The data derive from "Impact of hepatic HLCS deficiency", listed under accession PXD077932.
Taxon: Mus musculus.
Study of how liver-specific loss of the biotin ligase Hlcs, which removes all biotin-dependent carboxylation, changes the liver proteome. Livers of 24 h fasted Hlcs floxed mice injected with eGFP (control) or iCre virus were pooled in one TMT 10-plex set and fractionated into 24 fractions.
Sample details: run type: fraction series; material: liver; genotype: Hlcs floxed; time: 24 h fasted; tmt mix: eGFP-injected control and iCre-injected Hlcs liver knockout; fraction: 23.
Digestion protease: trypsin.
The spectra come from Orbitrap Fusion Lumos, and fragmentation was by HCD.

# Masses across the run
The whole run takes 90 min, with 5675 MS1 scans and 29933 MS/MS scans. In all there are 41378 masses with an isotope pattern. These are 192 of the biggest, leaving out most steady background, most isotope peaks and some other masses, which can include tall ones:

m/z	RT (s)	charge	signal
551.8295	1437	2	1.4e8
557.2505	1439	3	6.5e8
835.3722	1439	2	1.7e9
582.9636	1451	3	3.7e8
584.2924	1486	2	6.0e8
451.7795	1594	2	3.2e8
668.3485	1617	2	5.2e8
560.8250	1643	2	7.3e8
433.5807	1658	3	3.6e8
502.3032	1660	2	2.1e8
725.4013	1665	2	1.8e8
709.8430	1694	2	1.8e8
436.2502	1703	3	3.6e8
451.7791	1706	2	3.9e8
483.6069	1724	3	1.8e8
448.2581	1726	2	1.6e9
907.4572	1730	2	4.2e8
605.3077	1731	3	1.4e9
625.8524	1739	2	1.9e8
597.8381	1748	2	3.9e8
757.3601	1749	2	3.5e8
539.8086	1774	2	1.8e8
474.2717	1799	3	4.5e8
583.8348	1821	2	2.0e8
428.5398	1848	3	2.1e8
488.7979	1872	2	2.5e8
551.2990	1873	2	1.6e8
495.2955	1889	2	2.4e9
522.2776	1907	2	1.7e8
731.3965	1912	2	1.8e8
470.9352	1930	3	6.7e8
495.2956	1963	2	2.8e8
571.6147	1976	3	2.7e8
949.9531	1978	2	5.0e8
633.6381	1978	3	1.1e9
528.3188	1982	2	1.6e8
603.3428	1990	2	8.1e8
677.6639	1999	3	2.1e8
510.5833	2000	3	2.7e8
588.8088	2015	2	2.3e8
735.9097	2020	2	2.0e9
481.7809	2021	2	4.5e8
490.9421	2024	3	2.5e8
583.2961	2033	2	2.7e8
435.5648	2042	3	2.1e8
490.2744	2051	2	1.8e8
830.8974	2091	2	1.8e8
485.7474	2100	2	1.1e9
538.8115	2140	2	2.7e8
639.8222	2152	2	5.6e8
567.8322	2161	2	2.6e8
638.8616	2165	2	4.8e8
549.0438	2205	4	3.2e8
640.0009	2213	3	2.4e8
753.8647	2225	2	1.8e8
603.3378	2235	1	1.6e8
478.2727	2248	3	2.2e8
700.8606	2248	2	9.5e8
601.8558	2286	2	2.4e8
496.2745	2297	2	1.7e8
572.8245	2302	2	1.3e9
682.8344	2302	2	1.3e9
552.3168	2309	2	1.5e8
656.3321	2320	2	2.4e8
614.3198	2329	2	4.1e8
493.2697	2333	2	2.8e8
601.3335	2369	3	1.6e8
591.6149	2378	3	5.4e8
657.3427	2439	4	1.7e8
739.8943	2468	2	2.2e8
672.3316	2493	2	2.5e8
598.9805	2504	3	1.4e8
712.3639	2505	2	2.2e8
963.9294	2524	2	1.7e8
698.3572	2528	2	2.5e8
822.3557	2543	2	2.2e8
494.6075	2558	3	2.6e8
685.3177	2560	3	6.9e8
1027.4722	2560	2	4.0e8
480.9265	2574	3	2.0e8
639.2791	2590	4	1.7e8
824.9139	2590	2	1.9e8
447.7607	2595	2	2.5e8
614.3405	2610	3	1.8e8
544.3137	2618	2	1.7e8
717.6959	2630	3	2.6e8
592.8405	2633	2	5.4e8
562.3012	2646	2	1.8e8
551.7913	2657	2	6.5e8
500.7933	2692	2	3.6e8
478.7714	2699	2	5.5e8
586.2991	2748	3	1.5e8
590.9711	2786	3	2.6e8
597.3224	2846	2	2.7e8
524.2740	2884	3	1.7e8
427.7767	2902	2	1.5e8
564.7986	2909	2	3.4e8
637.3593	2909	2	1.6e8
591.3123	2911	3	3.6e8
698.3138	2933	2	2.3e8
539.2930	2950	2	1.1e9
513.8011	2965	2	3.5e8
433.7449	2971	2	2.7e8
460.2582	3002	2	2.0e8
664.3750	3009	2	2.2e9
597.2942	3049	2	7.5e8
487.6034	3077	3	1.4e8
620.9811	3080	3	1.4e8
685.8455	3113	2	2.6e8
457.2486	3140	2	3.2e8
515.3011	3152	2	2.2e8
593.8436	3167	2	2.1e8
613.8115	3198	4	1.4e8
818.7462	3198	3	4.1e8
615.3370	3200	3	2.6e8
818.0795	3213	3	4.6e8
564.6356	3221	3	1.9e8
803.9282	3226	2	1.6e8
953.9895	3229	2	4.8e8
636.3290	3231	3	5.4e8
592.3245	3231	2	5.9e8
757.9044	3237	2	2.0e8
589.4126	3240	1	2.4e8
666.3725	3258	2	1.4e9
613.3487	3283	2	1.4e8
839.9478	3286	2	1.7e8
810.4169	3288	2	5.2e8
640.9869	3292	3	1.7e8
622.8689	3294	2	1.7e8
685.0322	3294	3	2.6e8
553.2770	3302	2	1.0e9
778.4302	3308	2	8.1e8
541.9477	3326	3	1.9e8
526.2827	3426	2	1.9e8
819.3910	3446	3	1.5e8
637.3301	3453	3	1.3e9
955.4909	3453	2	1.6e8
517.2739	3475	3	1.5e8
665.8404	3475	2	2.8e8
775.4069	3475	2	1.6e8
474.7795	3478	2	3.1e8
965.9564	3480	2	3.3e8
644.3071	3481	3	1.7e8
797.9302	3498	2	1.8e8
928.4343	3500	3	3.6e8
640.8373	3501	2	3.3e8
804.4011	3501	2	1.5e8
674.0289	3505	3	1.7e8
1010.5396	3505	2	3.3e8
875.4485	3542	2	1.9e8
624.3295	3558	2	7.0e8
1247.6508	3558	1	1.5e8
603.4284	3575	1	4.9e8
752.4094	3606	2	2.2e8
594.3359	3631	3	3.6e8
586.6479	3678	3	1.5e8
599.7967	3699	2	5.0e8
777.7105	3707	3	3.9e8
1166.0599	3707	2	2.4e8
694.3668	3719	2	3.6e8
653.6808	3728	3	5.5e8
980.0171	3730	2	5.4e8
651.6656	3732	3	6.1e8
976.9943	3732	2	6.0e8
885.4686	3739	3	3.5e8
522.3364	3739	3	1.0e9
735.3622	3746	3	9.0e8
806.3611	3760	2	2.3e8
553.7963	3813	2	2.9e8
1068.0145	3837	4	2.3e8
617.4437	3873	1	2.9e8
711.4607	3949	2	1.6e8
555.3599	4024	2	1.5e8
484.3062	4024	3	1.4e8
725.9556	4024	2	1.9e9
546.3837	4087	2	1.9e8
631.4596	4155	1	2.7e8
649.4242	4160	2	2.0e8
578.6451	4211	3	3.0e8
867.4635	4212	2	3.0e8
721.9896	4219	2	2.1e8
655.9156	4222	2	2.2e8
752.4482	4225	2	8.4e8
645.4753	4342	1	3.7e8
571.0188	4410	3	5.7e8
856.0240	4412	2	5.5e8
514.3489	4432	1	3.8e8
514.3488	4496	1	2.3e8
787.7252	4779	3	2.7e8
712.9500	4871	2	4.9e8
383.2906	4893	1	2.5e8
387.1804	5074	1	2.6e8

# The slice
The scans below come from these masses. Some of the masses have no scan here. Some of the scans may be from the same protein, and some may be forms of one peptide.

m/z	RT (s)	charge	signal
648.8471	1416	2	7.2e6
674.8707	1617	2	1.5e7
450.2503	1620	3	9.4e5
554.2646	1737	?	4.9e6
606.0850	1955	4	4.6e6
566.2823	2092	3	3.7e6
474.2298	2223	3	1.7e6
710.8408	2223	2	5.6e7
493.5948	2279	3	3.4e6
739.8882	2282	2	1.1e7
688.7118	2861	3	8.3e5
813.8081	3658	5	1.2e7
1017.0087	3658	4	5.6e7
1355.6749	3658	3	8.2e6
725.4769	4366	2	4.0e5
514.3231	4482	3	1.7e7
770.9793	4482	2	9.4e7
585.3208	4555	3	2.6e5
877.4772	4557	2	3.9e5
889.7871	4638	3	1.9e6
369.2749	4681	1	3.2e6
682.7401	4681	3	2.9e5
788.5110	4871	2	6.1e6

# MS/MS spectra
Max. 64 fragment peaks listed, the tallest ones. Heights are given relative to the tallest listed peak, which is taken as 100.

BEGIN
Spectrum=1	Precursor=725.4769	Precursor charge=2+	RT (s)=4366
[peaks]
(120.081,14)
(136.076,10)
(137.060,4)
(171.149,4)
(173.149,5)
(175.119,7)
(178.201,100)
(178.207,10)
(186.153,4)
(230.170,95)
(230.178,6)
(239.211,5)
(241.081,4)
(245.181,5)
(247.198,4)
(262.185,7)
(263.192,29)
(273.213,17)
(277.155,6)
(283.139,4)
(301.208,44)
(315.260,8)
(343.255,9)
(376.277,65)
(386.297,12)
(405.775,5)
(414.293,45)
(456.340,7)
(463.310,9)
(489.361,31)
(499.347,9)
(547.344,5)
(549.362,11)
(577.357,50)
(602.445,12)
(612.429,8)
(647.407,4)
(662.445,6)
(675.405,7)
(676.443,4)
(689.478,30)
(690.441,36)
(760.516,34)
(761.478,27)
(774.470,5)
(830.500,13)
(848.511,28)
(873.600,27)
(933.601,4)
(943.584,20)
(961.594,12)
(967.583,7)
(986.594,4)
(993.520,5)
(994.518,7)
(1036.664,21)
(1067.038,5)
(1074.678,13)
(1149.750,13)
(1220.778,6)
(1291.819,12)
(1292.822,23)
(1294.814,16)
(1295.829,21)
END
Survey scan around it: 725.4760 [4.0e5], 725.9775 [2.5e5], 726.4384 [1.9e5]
Call: [TMT6plex]-ALYLASLIK[TMT6plex]
Match confidence: confident
From: Aldehyde dehydrogenase X, mitochondrial (Aldh1b1, Q9CZS1) (or a close relative)
Peak annotations: 230.170 -> whole tag, 376.277 -> y1, 577.357 -> b3, 414.293 -> b2, 301.208 -> b1, 690.441 -> b4, 760.516 -> y5, 489.361 -> y2, 689.478 -> y4, 848.511 -> b6, 761.478 -> b5, 873.600 -> y6, 1036.664 -> y7, 943.584 -> b7-H2O, 273.213 -> a1, 1074.678 -> b8, 830.500 -> b6-H2O, 1149.750 -> y8, 386.297 -> a2, 961.594 -> b7, 602.445 -> y3, 549.362 -> a3, 136.076 -> imm(Y), 662.445 -> a4, 277.155 -> int. LY, 933.601 -> a7

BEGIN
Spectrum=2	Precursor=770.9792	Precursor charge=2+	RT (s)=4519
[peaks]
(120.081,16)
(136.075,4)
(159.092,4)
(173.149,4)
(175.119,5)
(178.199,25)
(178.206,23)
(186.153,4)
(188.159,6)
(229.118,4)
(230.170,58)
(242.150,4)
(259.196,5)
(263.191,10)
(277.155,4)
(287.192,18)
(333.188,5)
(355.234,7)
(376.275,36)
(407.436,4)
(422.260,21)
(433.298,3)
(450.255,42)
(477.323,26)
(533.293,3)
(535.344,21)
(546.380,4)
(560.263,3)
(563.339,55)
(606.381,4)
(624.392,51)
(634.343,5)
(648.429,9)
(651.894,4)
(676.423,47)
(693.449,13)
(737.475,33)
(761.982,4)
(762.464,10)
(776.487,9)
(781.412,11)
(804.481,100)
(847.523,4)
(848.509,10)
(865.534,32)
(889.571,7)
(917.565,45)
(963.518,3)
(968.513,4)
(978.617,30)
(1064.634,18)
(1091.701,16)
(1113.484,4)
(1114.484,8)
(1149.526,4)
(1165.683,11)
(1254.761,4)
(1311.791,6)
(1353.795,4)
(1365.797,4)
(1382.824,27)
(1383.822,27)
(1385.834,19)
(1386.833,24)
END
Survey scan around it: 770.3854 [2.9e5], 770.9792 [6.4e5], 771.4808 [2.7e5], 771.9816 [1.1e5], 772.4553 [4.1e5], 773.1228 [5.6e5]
Call: [TMT6plex]-GYLLQIFTK[TMT6plex]
Match confidence: confident
From: 4-hydroxyphenylpyruvate dioxygenase (Hpd, P49429)
Peak annotations: 804.481 -> b5, 230.170 -> whole tag, 563.339 -> b3, 624.392 -> y3, 676.423 -> b4, 917.565 -> b6, 450.255 -> b2, 376.275 -> y1, 737.475 -> y4, 865.534 -> y5, 978.617 -> y6, 477.323 -> y2, 422.260 -> a2, 535.344 -> a3, 287.192 -> b1, 1064.634 -> b7, 120.081 -> imm(F), 1091.701 -> y7, 1165.683 -> b8, 848.509 -> y5-NH3, 762.464 -> prec-NH3(2+), 648.429 -> a4, 776.487 -> a5, 889.571 -> a6, 355.234 -> int. LLQ, 259.196 -> a1, 1254.761 -> y8, 606.381 -> y3-H2O, 242.150 -> int. LQ, 847.523 -> y5-H2O, 136.075 -> imm(Y), 277.155 -> int. YL

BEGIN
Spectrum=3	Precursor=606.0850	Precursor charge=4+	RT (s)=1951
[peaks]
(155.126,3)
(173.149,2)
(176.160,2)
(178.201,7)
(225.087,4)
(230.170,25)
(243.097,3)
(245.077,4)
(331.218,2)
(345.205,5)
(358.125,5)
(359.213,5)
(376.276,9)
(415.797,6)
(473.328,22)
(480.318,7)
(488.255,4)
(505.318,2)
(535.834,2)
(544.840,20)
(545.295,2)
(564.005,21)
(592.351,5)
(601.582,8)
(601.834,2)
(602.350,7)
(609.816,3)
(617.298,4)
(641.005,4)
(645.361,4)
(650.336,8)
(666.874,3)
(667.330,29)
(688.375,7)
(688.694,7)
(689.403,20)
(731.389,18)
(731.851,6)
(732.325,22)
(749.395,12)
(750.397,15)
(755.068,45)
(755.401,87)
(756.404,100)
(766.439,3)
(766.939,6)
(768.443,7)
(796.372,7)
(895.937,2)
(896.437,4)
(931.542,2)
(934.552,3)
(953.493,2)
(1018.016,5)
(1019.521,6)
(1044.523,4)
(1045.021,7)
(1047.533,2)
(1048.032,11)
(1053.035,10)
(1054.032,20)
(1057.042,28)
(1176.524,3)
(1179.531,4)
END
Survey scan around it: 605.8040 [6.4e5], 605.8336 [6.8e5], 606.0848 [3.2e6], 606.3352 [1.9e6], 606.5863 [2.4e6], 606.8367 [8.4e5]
Call: [TMT6plex]-EEEDK[TMT6plex]EDEEK[TMT6plex]PK[TMT6plex]
Match confidence: confident
From: Heat shock protein HSP 90-beta (Hsp90ab1, P11499)
Peak annotations: 667.330 -> b7(2+), 230.170 -> whole tag, 732.325 -> b4, 473.328 -> y2, 564.005 -> y8(3+), 544.840 -> y5(2+), 376.276 -> y1, 601.582 -> prec-H2O(4+), 650.336 -> b10(3+), 602.350 -> y6(2+), 796.372 -> b9(2+), 688.375 -> y11(3+), 480.318 -> y4(2+), 731.851 -> b8(2+), 415.797 -> y3(2+), 359.213 -> b1, 617.298 -> b3, 488.255 -> b2, 645.361 -> y10(3+), 609.816 -> b6(2+), 666.874 -> y7(2+), 601.834 -> prec-NH3(4+), 545.295 -> b5(2+), 535.834 -> y5-H2O(2+), 331.218 -> a1

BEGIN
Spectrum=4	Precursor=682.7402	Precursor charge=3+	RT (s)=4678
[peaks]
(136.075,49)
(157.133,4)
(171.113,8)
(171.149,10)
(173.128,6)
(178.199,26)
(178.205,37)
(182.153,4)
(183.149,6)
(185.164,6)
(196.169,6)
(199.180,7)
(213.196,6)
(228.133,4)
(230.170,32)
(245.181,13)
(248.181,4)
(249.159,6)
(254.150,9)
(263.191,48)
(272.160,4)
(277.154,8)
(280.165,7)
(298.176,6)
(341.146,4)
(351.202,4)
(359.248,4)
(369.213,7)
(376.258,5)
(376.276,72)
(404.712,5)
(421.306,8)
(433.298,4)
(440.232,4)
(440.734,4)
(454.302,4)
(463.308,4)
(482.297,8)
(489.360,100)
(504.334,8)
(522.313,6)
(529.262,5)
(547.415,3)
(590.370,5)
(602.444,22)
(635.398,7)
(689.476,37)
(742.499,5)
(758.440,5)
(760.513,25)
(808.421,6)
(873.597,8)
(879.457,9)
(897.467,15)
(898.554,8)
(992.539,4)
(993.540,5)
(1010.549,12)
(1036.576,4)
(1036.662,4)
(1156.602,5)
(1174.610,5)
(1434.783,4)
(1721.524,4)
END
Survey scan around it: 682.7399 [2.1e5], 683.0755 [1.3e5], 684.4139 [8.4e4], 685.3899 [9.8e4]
Relative to scan 1, the neutral mass is about 596.26 Da heavier. Shared peaks include scan 1's y1, y2, y3, y4, y5, y6 and y7. Moved by the same mass: that scan's b1 to 897.467 (b9 here), b2 to 1010.549 (b10 here).
Call: VAEQTPLSALYLASLIK[TMT6plex]
Match confidence: confident
From: Aldehyde dehydrogenase X, mitochondrial (Aldh1b1, Q9CZS1)
Peak annotations: 489.360 -> y2, 376.276 -> y1, 136.075 -> imm(Y), 689.476 -> y4, 230.170 -> whole tag, 760.513 -> y5, 602.444 -> y3, 897.467 -> b9, 245.181 -> y2(2+), 1010.549 -> b10, 879.457 -> b9-H2O, 873.597 -> y6, 277.154 -> int. LY, 171.113 -> b2, 482.297 -> int. PLSAL, 369.213 -> int. PLSA, 280.165 -> int. PLS-H2O, 298.176 -> int. PLS, 808.421 -> b8-H2O, 249.159 -> int. LY-CO, 742.499 -> y5-H2O, 529.262 -> b5, 1036.662 -> y7, 992.539 -> b10-H2O, 272.160 -> a3, 359.248 -> y1-NH3

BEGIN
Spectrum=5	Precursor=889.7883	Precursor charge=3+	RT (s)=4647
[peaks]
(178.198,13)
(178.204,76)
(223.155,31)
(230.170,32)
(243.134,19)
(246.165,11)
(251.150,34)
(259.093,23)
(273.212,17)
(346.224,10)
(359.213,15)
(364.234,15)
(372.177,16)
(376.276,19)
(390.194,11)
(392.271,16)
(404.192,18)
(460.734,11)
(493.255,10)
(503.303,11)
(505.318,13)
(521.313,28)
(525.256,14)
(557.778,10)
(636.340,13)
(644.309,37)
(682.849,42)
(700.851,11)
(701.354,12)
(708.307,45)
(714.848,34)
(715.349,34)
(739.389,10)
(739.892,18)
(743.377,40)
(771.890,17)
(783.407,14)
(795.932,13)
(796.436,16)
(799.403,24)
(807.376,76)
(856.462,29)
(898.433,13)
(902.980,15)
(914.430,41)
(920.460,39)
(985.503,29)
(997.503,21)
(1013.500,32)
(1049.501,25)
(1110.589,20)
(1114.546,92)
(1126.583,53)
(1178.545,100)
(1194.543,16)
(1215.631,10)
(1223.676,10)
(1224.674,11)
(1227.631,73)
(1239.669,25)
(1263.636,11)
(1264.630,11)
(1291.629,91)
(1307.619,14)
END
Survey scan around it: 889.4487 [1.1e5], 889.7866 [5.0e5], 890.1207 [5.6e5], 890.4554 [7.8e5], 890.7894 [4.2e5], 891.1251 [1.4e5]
Call: [TMT6plex]-ESM[Dioxidation]DVLEELHILVDYDEK[TMT6plex]
Match confidence: doubtful
From: 4-hydroxyphenylpyruvate dioxygenase (Hpd, P49429), if the peptide is right
Peak annotations: 230.170 -> whole tag, 997.503 -> y6, 1110.589 -> y7, 376.276 -> y1, 1194.543 -> b8, 359.213 -> b1, 783.407 -> y4, 1307.619 -> b9, 505.318 -> y2, 898.433 -> y5, 1224.674 -> y8 isotope, 1223.676 -> y8

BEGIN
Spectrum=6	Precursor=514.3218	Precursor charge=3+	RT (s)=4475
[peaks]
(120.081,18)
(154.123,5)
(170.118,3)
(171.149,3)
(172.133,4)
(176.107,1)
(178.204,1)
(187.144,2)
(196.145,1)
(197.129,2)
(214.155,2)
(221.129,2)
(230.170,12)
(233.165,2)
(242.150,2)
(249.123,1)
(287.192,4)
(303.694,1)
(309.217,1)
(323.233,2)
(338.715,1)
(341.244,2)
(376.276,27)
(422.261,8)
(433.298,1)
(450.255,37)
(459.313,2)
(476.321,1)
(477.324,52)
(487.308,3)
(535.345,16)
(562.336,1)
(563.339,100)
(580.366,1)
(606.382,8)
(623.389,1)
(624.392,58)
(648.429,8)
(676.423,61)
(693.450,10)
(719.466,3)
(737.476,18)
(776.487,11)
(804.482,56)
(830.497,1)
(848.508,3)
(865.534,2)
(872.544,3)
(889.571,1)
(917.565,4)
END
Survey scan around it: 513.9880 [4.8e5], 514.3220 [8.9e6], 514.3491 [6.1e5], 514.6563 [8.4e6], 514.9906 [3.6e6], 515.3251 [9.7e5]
The same neutral mass as scan 2, in a different charge state. The peaks in common include scan 2's b4, b5, b6, y1, y2, y3, y4 and y5.
Call: [TMT6plex]-GYLLQIFTK[TMT6plex]
Match confidence: confident
From: 4-hydroxyphenylpyruvate dioxygenase (Hpd, P49429)
Peak annotations: 563.339 -> b3, 676.423 -> b4, 624.392 -> y3, 804.482 -> b5, 477.324 -> y2, 450.255 -> b2, 376.276 -> y1, 737.476 -> y4, 120.081 -> imm(F), 535.345 -> a3, 230.170 -> whole tag, 776.487 -> a5, 422.261 -> a2, 648.429 -> a4, 606.382 -> y3-H2O, 917.565 -> b6, 287.192 -> b1, 848.508 -> y5-NH3, 719.466 -> y4-H2O, 242.150 -> int. LQ, 221.129 -> int. FT-CO, 459.313 -> y2-H2O, 214.155 -> int. LQ-CO, 865.534 -> y5, 249.123 -> int. FT, 303.694 -> y3-H2O(2+), 889.571 -> a6

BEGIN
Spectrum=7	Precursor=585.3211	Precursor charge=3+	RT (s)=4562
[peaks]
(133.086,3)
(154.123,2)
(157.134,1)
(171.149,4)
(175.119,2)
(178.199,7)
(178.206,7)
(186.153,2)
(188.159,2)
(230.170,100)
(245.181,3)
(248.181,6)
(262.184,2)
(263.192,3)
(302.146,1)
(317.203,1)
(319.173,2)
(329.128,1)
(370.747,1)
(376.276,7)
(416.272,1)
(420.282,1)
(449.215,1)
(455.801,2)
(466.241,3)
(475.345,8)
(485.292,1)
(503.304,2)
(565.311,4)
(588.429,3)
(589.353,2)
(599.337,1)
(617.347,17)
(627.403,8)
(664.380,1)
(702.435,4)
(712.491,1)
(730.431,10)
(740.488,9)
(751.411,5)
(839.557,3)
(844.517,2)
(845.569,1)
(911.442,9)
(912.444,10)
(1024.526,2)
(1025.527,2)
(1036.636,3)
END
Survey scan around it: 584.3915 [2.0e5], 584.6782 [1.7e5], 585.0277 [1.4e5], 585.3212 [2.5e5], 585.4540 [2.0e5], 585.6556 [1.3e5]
Call: [TMT6plex]-SVSNIIC[Carbamidomethyl]SVVFGSR
Match confidence: confident
From: Cytochrome P450 2F2 (Cyp2f2, P33267)
Peak annotations: 230.170 -> whole tag, 617.347 -> b4, 730.431 -> b5, 912.444 -> y8 isotope, 911.442 -> y8, 751.411 -> y7, 702.435 -> a5, 565.311 -> y5, 466.241 -> y4, 175.119 -> y1, 589.353 -> a4, 319.173 -> y3, 503.304 -> b3, 1025.527 -> y9 isotope, 1024.526 -> y9, 485.292 -> b3-H2O, 449.215 -> y4-NH3, 416.272 -> b2, 599.337 -> b4-H2O, 302.146 -> y3-NH3, 664.380 -> y6, 317.203 -> b1
Another precursor seems to contribute: [TMT6plex]-GLGLGIVAGSLLVK[TMT6plex], 3+, precursor 585.72. Ions: 376.276 -> y1, 475.345 -> y2, 588.429 -> y3, 627.403 -> b5, 740.488 -> b6, 839.557 -> b7, 845.569 -> y6

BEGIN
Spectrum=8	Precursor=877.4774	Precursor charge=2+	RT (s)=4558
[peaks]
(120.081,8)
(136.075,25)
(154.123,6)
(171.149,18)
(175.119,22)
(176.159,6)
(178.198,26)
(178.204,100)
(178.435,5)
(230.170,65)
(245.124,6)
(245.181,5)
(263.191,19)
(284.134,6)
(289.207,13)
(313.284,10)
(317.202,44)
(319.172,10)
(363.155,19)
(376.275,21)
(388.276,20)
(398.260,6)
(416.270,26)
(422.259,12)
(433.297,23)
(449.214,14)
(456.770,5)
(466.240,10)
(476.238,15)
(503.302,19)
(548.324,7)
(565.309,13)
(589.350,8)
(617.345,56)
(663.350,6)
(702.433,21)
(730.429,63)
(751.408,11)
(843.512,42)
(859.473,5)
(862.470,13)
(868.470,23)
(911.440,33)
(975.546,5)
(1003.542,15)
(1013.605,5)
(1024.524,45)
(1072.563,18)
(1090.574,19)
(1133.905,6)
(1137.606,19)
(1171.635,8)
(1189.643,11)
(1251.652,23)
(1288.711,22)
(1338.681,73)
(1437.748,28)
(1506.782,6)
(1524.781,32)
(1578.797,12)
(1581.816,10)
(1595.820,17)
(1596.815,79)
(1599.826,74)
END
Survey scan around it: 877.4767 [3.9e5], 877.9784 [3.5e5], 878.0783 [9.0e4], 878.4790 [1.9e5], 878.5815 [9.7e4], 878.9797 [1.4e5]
The same neutral mass as scan 7, at another charge and at about the same time. The peaks in common include that scan's b5, y1, y3, y4, y5, y7, y8 and y9.
Call: [TMT6plex]-SVSNIIC[Carbamidomethyl]SVVFGSR
Match confidence: confident
From: Cytochrome P450 2F2 (Cyp2f2, P33267)
Peak annotations: 1338.681 -> y12, 230.170 -> whole tag, 730.429 -> b5, 617.345 -> b4, 1024.524 -> y9, 317.202 -> b1, 843.512 -> b6, 911.440 -> y8, 1437.748 -> y13, 416.270 -> b2, 868.470 -> prec-H2O(2+), 1251.652 -> y11, 175.119 -> y1, 1288.711 -> b10, 702.433 -> a5, 388.276 -> a2, 1090.574 -> b8, 1137.606 -> y10, 503.302 -> b3, 1072.563 -> b8-H2O, 1003.542 -> b7, 449.214 -> y4-NH3, 565.309 -> y5, 289.207 -> a1, 1189.643 -> b9, 751.408 -> y7, 319.172 -> y3, 466.240 -> y4, 589.350 -> a4, 120.081 -> imm(F), 1171.635 -> b9-H2O, 398.260 -> b2-H2O, 245.124 -> y2-NH3, 975.546 -> a7

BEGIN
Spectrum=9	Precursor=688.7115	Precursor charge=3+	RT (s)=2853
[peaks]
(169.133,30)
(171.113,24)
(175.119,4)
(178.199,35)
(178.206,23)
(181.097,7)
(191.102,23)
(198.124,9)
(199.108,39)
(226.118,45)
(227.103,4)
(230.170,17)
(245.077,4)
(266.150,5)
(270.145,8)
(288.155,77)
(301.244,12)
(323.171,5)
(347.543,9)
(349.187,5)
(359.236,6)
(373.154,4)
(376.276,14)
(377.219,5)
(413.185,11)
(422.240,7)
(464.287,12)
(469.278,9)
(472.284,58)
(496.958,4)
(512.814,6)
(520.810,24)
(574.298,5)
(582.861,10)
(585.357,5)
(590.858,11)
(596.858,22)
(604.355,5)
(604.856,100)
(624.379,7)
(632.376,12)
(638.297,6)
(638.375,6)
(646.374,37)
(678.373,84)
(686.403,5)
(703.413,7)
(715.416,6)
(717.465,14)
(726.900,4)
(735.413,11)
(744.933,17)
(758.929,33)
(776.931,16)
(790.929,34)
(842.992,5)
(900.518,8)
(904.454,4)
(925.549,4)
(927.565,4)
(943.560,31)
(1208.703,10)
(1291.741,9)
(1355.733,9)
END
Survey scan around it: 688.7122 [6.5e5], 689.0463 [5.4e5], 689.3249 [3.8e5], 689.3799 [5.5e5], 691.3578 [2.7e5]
Call: not identified

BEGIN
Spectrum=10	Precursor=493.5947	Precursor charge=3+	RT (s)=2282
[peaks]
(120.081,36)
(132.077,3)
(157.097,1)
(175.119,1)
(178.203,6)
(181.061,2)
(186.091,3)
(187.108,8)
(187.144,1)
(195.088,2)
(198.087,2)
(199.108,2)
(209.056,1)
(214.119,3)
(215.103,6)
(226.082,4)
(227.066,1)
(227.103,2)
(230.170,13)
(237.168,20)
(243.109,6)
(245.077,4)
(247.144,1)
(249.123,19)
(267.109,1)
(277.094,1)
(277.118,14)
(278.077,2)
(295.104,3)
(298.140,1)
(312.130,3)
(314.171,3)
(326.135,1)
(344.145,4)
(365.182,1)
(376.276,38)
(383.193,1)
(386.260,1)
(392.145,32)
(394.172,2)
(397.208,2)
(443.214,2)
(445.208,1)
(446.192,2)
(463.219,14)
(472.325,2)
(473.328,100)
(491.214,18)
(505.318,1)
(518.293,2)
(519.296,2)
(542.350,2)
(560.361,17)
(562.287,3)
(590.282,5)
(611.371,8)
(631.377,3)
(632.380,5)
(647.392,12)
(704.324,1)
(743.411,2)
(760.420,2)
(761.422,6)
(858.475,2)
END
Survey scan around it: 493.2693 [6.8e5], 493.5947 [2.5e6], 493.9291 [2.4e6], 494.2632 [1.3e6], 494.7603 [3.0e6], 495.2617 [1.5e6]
Call: FEDVVNQSSPK[TMT6plex]
Match confidence: confident
From: Nucleolysin TIAR (Tial1, P70318)
Peak annotations: 473.328 -> y2, 376.276 -> y1, 120.081 -> imm(F), 392.145 -> b3, 237.168 -> y2(2+), 249.123 -> a2, 491.214 -> b4, 560.361 -> y3, 277.118 -> b2, 463.219 -> a4, 230.170 -> whole tag, 647.392 -> y4, 187.108 -> int. DV-CO, 215.103 -> int. DV, 243.109 -> int. NQ, 590.282 -> b5, 344.145 -> int. EDV, 245.077 -> int. ED, 214.119 -> int. VN, 562.287 -> a5, 314.171 -> int. DVV, 542.350 -> y3-H2O, 443.214 -> int. EDVV, 227.066 -> int. ED-H2O, 326.135 -> int. EDV-H2O, 704.324 -> b6

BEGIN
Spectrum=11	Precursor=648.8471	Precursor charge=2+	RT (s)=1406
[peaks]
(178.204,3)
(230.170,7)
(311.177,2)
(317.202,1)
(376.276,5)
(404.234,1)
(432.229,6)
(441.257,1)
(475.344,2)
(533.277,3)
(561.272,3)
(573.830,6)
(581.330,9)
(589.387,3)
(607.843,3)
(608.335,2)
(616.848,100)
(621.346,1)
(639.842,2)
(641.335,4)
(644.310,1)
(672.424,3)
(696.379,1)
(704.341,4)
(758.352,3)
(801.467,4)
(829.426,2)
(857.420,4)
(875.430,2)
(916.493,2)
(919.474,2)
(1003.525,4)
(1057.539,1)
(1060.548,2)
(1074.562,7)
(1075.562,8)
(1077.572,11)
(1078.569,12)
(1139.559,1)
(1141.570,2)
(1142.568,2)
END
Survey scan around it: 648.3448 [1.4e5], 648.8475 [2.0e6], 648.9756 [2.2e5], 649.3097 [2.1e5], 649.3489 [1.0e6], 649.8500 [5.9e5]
Call: [TMT6plex]-SDEM[Oxidation]NVK[TMT6plex]
Match confidence: fairly confident
From: Myosin light polypeptide 6 (Myl6, Q60605)
Peak annotations: 616.848 -> prec-CH4SO(2+), 230.170 -> whole tag, 432.229 -> b2, 376.276 -> y1, 857.420 -> b6-CH4SO, 801.467 -> y5-CH4SO, 758.352 -> b5-CH4SO, 533.277 -> a3, 561.272 -> b3, 672.424 -> y4-CH4SO, 589.387 -> y3, 916.493 -> y6-CH4SO, 639.842 -> prec-H2O(2+), 475.344 -> y2, 317.202 -> b1, 644.310 -> b4-CH4SO, 404.234 -> a2

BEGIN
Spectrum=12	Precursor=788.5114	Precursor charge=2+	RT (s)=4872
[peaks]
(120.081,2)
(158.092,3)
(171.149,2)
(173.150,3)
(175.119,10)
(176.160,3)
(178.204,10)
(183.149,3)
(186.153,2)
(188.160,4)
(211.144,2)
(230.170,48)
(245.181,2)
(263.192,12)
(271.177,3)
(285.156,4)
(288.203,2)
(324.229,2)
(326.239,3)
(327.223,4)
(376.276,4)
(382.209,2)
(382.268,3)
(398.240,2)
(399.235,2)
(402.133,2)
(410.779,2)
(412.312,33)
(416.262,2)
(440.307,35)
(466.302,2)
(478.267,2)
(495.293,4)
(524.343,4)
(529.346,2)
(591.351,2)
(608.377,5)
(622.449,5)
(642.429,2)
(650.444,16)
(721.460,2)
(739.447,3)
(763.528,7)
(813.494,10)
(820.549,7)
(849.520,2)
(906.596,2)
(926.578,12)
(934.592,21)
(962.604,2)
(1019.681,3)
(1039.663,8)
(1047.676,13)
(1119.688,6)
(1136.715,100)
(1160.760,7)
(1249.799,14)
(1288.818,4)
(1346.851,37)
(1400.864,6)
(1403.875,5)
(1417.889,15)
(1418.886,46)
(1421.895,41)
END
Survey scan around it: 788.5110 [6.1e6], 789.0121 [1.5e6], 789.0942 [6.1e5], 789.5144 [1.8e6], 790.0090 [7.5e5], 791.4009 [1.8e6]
Call: [TMT6plex]-PLPILGNLLQLR
Match confidence: confident
From: Cytochrome P450 2F2 (Cyp2f2, P33267) (or a close relative)
Peak annotations: 1136.715 -> y10, 230.170 -> whole tag, 440.307 -> b2, 412.312 -> a2, 934.592 -> b7, 650.444 -> b4, 1249.799 -> y11, 1047.676 -> b8, 926.578 -> y8, 175.119 -> y1, 813.494 -> y7, 1039.663 -> y9, 763.528 -> b5, 1160.760 -> b9, 820.549 -> b6, 1119.688 -> y10-NH3, 622.449 -> a4, 608.377 -> int. PILGNL, 285.156 -> int. LGN, 495.293 -> int. PILGN, 1288.818 -> b10, 327.223 -> b1, 183.149 -> int. LP-CO, 1019.681 -> a8, 158.092 -> y1-NH3, 739.447 -> y6-NH3, 271.177 -> y2-NH3, 416.262 -> y3, 211.144 -> int. LP, 906.596 -> a7, 399.235 -> y3-NH3, 288.203 -> y2, 398.240 -> int. ILGN, 529.346 -> y4, 642.429 -> y5, 324.229 -> int. LPI

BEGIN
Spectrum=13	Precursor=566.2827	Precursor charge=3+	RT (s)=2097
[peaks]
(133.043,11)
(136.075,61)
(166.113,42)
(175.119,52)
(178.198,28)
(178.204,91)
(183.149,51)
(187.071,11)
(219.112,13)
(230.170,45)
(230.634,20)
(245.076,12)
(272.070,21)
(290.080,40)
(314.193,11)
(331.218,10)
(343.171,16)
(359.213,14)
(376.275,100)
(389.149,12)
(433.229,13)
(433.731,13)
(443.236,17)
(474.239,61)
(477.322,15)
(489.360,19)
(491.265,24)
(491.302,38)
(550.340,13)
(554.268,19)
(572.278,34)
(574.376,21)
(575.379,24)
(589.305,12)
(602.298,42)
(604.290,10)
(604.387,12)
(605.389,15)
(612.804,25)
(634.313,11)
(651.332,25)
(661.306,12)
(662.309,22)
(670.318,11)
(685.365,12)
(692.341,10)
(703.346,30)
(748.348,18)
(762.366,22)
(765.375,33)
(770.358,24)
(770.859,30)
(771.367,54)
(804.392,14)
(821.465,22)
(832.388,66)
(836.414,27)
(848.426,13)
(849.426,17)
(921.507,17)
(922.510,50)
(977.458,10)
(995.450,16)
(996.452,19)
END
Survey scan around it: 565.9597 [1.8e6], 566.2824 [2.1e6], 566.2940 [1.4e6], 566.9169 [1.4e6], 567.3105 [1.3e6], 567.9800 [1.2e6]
Call: [TMT6plex]-EDQTEYLEERR
Match confidence: confident
From: Heat shock protein HSP 90-beta (Hsp90ab1, P11499) (or a close relative)
Peak annotations: 832.388 -> b5, 474.239 -> b2, 136.075 -> imm(Y), 175.119 -> y1, 230.170 -> whole tag, 602.298 -> b3, 166.113 -> y2(2+), 572.278 -> y4-NH3, 703.346 -> b4, 230.634 -> y3(2+), 996.452 -> b6 isotope, 443.236 -> y3-NH3, 995.450 -> b6, 804.392 -> a5, 359.213 -> b1, 433.731 -> y6(2+) isotope, 848.426 -> y6-NH3, 433.229 -> y6(2+), 661.306 -> y10-NH3(2+), 685.365 -> y5-NH3, 589.305 -> y4, 314.193 -> y2-NH3, 331.218 -> y2

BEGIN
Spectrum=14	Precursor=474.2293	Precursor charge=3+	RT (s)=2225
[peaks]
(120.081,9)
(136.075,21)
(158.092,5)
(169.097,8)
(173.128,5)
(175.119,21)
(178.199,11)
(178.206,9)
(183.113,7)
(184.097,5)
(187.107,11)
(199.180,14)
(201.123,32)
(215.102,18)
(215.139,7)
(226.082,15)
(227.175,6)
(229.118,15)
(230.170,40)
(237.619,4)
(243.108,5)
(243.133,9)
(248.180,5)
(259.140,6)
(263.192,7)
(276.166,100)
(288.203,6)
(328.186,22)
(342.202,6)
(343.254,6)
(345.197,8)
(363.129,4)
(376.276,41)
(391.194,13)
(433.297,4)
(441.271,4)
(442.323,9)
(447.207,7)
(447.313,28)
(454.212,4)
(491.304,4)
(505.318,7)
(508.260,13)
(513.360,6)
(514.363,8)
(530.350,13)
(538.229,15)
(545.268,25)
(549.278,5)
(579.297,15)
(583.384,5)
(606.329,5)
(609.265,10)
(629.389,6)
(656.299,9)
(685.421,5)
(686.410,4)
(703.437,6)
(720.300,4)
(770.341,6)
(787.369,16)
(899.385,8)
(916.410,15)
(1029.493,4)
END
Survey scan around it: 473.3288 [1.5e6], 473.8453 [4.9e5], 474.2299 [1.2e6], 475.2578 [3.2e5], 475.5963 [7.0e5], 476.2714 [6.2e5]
Call: VDILENQAM[Oxidation]DTR
Match confidence: confident
From: Glutathione S-transferase Mu 2 (Gstm2, P15626)
Peak annotations: 276.166 -> y2, 545.268 -> y5-CH4SO, 328.186 -> b3, 175.119 -> y1, 215.102 -> b2, 787.369 -> y7-CH4SO, 538.229 -> y4, 916.410 -> y8-CH4SO, 391.194 -> y3, 187.107 -> a2, 609.265 -> y5, 342.202 -> int. DIL, 259.140 -> y2-NH3, 158.092 -> y1-NH3, 1029.493 -> y9-CH4SO, 441.271 -> b4, 720.300 -> y6-NH3

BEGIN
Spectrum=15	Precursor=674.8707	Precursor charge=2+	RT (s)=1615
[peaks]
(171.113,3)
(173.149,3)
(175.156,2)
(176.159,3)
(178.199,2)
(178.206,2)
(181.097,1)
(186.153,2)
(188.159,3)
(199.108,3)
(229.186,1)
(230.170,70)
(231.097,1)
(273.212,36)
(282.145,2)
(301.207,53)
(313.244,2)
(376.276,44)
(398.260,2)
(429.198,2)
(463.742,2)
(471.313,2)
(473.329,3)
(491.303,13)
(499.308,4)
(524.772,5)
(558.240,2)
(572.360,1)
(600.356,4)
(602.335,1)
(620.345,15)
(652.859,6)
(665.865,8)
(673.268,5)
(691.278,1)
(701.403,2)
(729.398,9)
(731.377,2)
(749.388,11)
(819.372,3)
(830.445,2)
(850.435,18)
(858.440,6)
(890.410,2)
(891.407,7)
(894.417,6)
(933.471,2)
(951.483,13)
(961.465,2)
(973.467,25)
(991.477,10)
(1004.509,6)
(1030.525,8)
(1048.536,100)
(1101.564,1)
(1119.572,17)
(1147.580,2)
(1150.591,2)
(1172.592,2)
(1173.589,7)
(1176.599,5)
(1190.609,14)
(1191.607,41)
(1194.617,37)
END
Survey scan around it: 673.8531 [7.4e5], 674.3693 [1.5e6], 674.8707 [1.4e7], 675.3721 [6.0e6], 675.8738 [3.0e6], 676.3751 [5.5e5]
Call: [TMT6plex]-APTTEEDK[TMT6plex]
Match confidence: confident
From: Eukaryotic translation initiation factor 3 subunit C (Eif3c, Q8R1B4)
Peak annotations: 1048.536 -> y7, 230.170 -> whole tag, 301.207 -> b1, 376.276 -> y1, 273.212 -> a1, 973.467 -> b7, 850.435 -> y5, 620.345 -> y3, 491.303 -> y2, 951.483 -> y6, 749.388 -> y4, 729.398 -> b5, 1030.525 -> y7-H2O, 665.865 -> prec-H2O(2+), 858.440 -> b6, 673.268 -> int. PTTEED, 524.772 -> y7(2+), 499.308 -> b3, 600.356 -> b4, 171.113 -> int. PT-CO, 199.108 -> int. PT, 701.403 -> a5, 830.445 -> a6, 558.240 -> int. PTTEE, 731.377 -> y4-H2O, 398.260 -> b2, 933.471 -> y6-H2O, 429.198 -> int. PTTE, 471.313 -> a3, 602.335 -> y3-H2O, 181.097 -> int. PT-H2O, 572.360 -> a4, 231.097 -> int. TE

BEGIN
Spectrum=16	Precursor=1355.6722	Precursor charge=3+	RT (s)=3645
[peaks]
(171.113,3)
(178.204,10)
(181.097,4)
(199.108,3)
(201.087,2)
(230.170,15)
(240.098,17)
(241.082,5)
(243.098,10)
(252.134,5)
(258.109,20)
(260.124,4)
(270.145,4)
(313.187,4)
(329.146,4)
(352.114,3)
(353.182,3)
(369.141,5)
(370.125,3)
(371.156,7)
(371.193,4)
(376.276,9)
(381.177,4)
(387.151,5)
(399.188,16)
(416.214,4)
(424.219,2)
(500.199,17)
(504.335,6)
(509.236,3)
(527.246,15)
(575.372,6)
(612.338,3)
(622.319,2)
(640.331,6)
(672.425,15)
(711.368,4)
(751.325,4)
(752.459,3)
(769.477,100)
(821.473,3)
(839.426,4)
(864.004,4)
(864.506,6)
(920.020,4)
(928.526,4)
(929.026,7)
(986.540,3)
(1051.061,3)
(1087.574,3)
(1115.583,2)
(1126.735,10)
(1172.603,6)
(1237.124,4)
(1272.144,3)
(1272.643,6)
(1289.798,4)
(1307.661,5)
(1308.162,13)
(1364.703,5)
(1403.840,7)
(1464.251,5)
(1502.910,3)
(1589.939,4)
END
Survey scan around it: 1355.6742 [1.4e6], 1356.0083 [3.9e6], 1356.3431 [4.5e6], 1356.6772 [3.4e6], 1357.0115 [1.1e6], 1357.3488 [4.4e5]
Call: [Acetyl]-AEQEPTAEQLAQIAAENEEDEHSVNYK[TMT6plex]PPAQK[TMT6plex]
Match confidence: confident
From: Rho GDP-dissociation inhibitor 1 (Arhgdia, Q99PT1)
Peak annotations: 769.477 -> y5, 258.109 -> int. EQ, 500.199 -> b4, 240.098 -> int. EQ-H2O, 399.188 -> int. EPTA, 230.170 -> whole tag, 527.246 -> int. PTAEQ, 672.425 -> y4, 1308.162 -> y19(2+) isotope, 243.098 -> b2, 1126.735 -> y6, 376.276 -> y1, 371.156 -> b3, 929.026 -> y12(2+) isotope, 1403.840 -> y8, 640.331 -> int. PTAEQL, 504.335 -> y2, 575.372 -> y3, 864.506 -> y11(2+) isotope, 1272.643 -> y18(2+) isotope, 387.151 -> int. EQE, 369.141 -> int. EQE-H2O, 252.134 -> int. PTA-H2O, 1307.661 -> y19(2+), 928.526 -> y12(2+), 1589.939 -> y10, 313.187 -> int. QLA, 270.145 -> int. PTA, 864.004 -> y11(2+), 751.325 -> b7-H2O, 181.097 -> int. PT-H2O, 371.193 -> int. EQL, 920.020 -> y12-NH3(2+), 1289.798 -> y7, 329.146 -> int. AEQ, 353.182 -> int. EQL-H2O, 199.108 -> int. PT, 1272.144 -> y18(2+), 171.113 -> int. PT-CO, 1502.910 -> y9, 201.087 -> int. AE

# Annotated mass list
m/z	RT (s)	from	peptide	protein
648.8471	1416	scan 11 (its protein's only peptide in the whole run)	[TMT6plex]-SDEM[Oxidation]NVK[TMT6plex]	Myl6 (rests on one peptide)
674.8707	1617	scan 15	[TMT6plex]-APTTEEDK[TMT6plex]	Eif3c
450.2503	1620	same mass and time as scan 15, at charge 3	[TMT6plex]-APTTEEDK[TMT6plex]	Eif3c
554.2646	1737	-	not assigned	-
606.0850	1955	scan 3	[TMT6plex]-EEEDK[TMT6plex]EDEEK[TMT6plex]PK[TMT6plex]	Hsp90ab1
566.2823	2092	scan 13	[TMT6plex]-EDQTEYLEERR	Hsp90ab1 (or a close relative)
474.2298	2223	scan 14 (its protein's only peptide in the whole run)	VDILENQAM[Oxidation]DTR	Gstm2 (rests on one peptide)
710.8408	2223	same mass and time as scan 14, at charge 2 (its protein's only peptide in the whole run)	VDILENQAM[Oxidation]DTR	Gstm2 (rests on one peptide)
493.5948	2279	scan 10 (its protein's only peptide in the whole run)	FEDVVNQSSPK[TMT6plex]	Tial1 (rests on one peptide)
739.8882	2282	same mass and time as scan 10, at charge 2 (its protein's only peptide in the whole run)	FEDVVNQSSPK[TMT6plex]	Tial1 (rests on one peptide)
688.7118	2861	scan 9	not assigned	-
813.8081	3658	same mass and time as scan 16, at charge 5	[Acetyl]-AEQEPTAEQLAQIAAENEEDEHSVNYK[TMT6plex]PPAQK[TMT6plex]	Arhgdia
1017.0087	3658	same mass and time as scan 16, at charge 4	[Acetyl]-AEQEPTAEQLAQIAAENEEDEHSVNYK[TMT6plex]PPAQK[TMT6plex]	Arhgdia
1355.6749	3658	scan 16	[Acetyl]-AEQEPTAEQLAQIAAENEEDEHSVNYK[TMT6plex]PPAQK[TMT6plex]	Arhgdia
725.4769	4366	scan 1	[TMT6plex]-ALYLASLIK[TMT6plex]	Aldh1b1 (or a close relative)
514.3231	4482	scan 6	[TMT6plex]-GYLLQIFTK[TMT6plex]	Hpd
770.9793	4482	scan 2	[TMT6plex]-GYLLQIFTK[TMT6plex]	Hpd
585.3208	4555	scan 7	[TMT6plex]-SVSNIIC[Carbamidomethyl]SVVFGSR	Cyp2f2
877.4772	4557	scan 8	[TMT6plex]-SVSNIIC[Carbamidomethyl]SVVFGSR	Cyp2f2
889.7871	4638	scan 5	[TMT6plex]-ESM[Dioxidation]DVLEELHILVDYDEK[TMT6plex] (only a guess)	Hpd, if the peptide is right
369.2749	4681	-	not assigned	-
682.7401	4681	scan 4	VAEQTPLSALYLASLIK[TMT6plex]	Aldh1b1
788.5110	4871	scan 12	[TMT6plex]-PLPILGNLLQLR	Cyp2f2 (or a close relative)

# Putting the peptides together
- Scans 1 and 4: 2 peptides of Aldehyde dehydrogenase X, mitochondrial (Aldh1b1, Q9CZS1). These scans cover residues 212-228 of its 519 residues. 1 of the peptides could also come from a close relative.
- Scans 3 and 13: 2 peptides of Heat shock protein HSP 90-beta (Hsp90ab1, P11499). These scans cover residues 187-197 and 238-249 of its 724 residues. 1 of the peptides could also come from a close relative.
- Scans 7, 8 and 12: 2 peptides of Cytochrome P450 2F2 (Cyp2f2, P33267). These scans cover residues 36-47 and 174-187 of its 491 residues. 1 of the peptides could also come from a close relative.